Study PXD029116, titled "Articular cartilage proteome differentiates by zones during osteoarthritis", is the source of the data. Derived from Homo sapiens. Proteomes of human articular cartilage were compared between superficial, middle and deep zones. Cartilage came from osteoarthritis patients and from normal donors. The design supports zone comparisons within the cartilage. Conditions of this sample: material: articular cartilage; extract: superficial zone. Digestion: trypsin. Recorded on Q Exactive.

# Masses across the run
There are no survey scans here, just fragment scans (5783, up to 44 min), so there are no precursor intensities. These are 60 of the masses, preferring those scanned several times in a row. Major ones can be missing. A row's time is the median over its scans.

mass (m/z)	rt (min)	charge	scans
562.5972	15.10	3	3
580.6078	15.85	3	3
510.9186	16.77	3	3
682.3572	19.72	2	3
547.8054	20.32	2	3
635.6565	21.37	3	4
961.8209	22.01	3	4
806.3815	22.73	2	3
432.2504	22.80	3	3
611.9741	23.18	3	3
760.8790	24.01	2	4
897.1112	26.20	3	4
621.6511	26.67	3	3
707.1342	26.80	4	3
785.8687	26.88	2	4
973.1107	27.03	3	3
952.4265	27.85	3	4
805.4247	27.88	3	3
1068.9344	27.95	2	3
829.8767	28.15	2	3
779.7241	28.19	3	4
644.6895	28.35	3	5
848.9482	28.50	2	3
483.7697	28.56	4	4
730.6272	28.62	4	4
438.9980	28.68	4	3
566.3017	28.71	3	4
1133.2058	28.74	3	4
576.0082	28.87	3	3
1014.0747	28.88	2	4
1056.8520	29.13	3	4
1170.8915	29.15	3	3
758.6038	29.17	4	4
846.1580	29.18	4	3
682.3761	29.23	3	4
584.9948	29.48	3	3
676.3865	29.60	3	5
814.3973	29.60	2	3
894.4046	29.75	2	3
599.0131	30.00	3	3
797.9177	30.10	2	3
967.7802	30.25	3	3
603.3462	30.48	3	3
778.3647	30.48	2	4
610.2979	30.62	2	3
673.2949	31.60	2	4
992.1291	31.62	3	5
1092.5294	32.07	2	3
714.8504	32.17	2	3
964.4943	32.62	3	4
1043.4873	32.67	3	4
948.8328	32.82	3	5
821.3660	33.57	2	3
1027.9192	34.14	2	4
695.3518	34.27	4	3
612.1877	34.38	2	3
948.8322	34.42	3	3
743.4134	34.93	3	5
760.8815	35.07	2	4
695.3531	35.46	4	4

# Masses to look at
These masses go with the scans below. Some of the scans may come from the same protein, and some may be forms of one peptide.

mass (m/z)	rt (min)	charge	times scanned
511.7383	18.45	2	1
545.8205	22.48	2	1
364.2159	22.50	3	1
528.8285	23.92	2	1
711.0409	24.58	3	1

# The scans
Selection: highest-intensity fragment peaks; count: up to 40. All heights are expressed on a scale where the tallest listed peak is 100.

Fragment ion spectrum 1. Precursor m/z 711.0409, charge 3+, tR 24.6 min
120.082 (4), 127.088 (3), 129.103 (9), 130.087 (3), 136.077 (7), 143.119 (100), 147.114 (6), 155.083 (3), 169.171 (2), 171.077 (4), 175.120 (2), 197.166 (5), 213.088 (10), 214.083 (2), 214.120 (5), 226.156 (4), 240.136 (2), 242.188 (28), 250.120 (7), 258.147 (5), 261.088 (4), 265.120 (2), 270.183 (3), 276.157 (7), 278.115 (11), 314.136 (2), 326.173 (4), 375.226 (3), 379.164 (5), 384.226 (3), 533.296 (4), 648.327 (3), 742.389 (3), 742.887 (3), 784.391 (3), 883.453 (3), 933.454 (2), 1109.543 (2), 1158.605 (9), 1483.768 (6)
Suggested sequence: [Carbamidomethyl]-IVNYTPDLPKDAVDSAVEK
Match probability: 0.75
Source protein: Stromelysin-1 (MMP3, P08254), if the peptide is right
Peak assignments:
129.103	y1-18
130.087	y1-17
136.077	Imm-Y
143.119	a1
147.114	y1
213.088	PD internal
214.120	VN internal
226.156	PK internal
242.188	a2
250.120	NY-28 internal
258.147	y2-18
265.120	YT internal
270.183	b2
276.157	y2
278.115	NY internal
314.136	TPD internal
326.173	PDL internal
375.226	y3
379.164	NYT internal
384.226	b3
533.296	y5
933.454	y9
1158.605	y11

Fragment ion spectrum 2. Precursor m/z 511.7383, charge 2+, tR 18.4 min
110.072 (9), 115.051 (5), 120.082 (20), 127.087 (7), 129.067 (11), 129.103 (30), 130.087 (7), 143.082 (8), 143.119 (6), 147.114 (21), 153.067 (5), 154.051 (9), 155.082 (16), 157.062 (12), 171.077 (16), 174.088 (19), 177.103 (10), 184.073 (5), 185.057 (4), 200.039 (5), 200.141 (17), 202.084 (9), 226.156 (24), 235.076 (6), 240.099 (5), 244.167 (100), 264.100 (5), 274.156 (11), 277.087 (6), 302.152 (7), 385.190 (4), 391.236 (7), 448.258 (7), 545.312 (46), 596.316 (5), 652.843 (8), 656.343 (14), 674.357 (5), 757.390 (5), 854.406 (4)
Suggested sequence: NSM[Oxidation]EPGFPK
Match probability: 0.99
Source protein: Stromelysin-1 (MMP3, P08254)
Peak assignments:
120.082	Imm-F
127.087	PG-28 internal
129.103	y1-18
130.087	y1-17
147.114	y1
155.082	PG internal
174.088	a2
184.073	b2-18
185.057	b2-17
202.084	b2
226.156	y2-18
235.076	SM[Oxidation] internal
244.167	y2
277.087	M[Oxidation]E internal
302.152	PGF internal
391.236	y3
448.258	y4
545.312	y5
656.343	y6-18
674.357	y6
757.390	y7-64

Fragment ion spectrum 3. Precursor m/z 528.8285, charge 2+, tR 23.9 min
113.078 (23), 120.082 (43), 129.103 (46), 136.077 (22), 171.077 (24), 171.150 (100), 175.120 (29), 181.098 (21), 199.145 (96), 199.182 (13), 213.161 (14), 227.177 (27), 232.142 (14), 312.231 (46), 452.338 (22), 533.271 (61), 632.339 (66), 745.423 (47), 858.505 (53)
Suggested sequence: VVLLVATEGR
Match probability: 0.99
Source protein: Aggrecan core protein (ACAN, P16112)
Peak assignments:
171.150	a2
175.120	y1
199.145	b2
199.182	LL-28 internal
213.161	VL internal
227.177	LL internal
232.142	y2
312.231	b3
533.271	y5
632.339	y6
745.423	y7
858.505	y8

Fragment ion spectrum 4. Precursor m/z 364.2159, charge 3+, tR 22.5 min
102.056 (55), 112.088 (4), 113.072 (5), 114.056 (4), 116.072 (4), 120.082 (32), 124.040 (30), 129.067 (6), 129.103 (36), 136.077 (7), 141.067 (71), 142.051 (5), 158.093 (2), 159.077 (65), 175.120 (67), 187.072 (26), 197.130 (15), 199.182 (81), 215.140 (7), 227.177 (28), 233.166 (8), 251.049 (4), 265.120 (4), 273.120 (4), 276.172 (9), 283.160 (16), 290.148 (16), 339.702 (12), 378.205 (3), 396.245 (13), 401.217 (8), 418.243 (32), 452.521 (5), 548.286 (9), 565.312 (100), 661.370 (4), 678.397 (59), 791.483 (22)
Suggested sequence: GEILIFKDR
Match probability: 0.99
Source protein: Stromelysin-1 (MMP3, P08254)
Peak assignments:
102.056	Imm-E
112.088	Imm-R-17
120.082	Imm-F
158.093	y1-17
159.077	a2
175.120	y1
187.072	b2
199.182	IL-28 internal
227.177	IL internal
273.120	y2-17
276.172	FK internal
283.160	y4(2+)
290.148	y2
339.702	y5(2+)
396.245	y6(2+)
401.217	y3-17
418.243	y3
548.286	y4-17
565.312	y4
661.370	y5-17
678.397	y5
791.483	y6

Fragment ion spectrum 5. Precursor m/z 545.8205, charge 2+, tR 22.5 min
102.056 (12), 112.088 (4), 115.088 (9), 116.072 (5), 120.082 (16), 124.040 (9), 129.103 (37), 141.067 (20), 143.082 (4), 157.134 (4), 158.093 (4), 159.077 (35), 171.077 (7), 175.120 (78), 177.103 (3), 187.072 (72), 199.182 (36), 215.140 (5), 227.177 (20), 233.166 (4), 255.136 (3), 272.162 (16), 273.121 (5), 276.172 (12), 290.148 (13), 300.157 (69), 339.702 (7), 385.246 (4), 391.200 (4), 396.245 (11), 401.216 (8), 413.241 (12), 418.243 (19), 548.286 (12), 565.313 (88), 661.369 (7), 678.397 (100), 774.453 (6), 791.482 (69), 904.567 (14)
Same neutral mass as scan 4, at another charge and at about the same time. The peaks in common include scan 4's y1, y2, y3, y4, y5, y5(2+), y6 and y6(2+).
Suggested sequence: GEILIFKDR
Match probability: 0.99
Source protein: Stromelysin-1 (MMP3, P08254)
Peak assignments:
102.056	Imm-E
112.088	Imm-R-17
120.082	Imm-F
158.093	y1-17
159.077	a2
175.120	y1
187.072	b2
199.182	IL-28 internal
227.177	IL internal
272.162	a3
273.121	y2-17
276.172	FK internal
290.148	y2
300.157	b3
339.702	y5(2+)
385.246	a4
391.200	FKD internal
396.245	y6(2+)
401.216	y3-17
413.241	b4
418.243	y3
548.286	y4-17
565.313	y4
661.369	y5-17
678.397	y5
774.453	y6-17
791.482	y6
904.567	y7

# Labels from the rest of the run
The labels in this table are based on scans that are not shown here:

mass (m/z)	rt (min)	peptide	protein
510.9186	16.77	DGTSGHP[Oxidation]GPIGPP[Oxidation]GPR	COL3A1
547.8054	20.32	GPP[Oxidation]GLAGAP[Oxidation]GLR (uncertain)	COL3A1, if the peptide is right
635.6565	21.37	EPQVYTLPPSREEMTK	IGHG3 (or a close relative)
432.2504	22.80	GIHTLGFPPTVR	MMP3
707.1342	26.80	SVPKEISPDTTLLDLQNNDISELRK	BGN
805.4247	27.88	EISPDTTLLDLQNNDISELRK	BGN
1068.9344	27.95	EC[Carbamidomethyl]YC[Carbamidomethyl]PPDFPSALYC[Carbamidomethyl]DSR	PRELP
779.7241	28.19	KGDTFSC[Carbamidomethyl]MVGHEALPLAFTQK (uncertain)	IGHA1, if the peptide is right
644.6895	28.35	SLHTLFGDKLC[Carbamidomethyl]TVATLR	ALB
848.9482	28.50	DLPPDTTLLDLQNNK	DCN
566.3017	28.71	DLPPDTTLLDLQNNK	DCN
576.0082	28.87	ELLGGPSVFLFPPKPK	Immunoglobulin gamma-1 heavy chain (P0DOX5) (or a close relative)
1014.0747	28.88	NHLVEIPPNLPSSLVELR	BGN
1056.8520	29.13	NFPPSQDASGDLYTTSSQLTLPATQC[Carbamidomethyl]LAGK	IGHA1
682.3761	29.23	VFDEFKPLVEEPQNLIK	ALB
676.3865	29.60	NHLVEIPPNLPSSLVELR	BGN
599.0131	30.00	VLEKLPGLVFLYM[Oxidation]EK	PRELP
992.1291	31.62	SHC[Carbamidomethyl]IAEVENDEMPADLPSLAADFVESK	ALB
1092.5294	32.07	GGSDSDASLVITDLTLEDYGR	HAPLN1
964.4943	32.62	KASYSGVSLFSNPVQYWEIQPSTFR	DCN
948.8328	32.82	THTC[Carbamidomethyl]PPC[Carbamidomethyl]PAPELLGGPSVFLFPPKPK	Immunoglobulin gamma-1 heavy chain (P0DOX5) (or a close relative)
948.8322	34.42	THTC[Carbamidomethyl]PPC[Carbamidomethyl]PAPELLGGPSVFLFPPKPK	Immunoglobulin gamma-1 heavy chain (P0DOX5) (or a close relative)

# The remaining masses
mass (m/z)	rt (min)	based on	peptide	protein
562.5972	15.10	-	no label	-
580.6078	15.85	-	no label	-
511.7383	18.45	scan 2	NSM[Oxidation]EPGFPK	MMP3
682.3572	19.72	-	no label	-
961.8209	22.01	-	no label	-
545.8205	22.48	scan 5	GEILIFKDR	MMP3
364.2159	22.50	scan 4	GEILIFKDR	MMP3
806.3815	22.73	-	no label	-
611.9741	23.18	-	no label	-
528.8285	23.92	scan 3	VVLLVATEGR	ACAN
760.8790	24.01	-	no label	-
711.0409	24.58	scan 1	[Carbamidomethyl]-IVNYTPDLPKDAVDSAVEK (uncertain)	MMP3, if the peptide is right
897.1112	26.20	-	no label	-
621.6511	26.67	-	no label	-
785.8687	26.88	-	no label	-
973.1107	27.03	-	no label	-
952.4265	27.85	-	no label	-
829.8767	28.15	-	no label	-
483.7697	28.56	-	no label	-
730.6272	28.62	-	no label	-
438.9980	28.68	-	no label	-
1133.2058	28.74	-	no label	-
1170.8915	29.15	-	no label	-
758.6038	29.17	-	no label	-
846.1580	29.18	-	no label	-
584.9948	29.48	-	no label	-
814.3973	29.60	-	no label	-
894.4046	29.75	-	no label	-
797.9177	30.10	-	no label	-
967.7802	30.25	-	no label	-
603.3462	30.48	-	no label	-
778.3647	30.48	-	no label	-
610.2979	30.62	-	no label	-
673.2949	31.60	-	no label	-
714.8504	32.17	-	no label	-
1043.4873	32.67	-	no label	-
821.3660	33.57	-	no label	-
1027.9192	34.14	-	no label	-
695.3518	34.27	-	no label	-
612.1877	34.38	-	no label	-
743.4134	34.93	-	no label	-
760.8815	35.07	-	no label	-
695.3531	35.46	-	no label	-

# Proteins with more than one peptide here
- Scans 2, 4 and 5: 2 peptides of Stromelysin-1 (MMP3, P08254). These scans cover residues 304-312 and 416-424 of its 477 residues. Scan 1 may belong here too.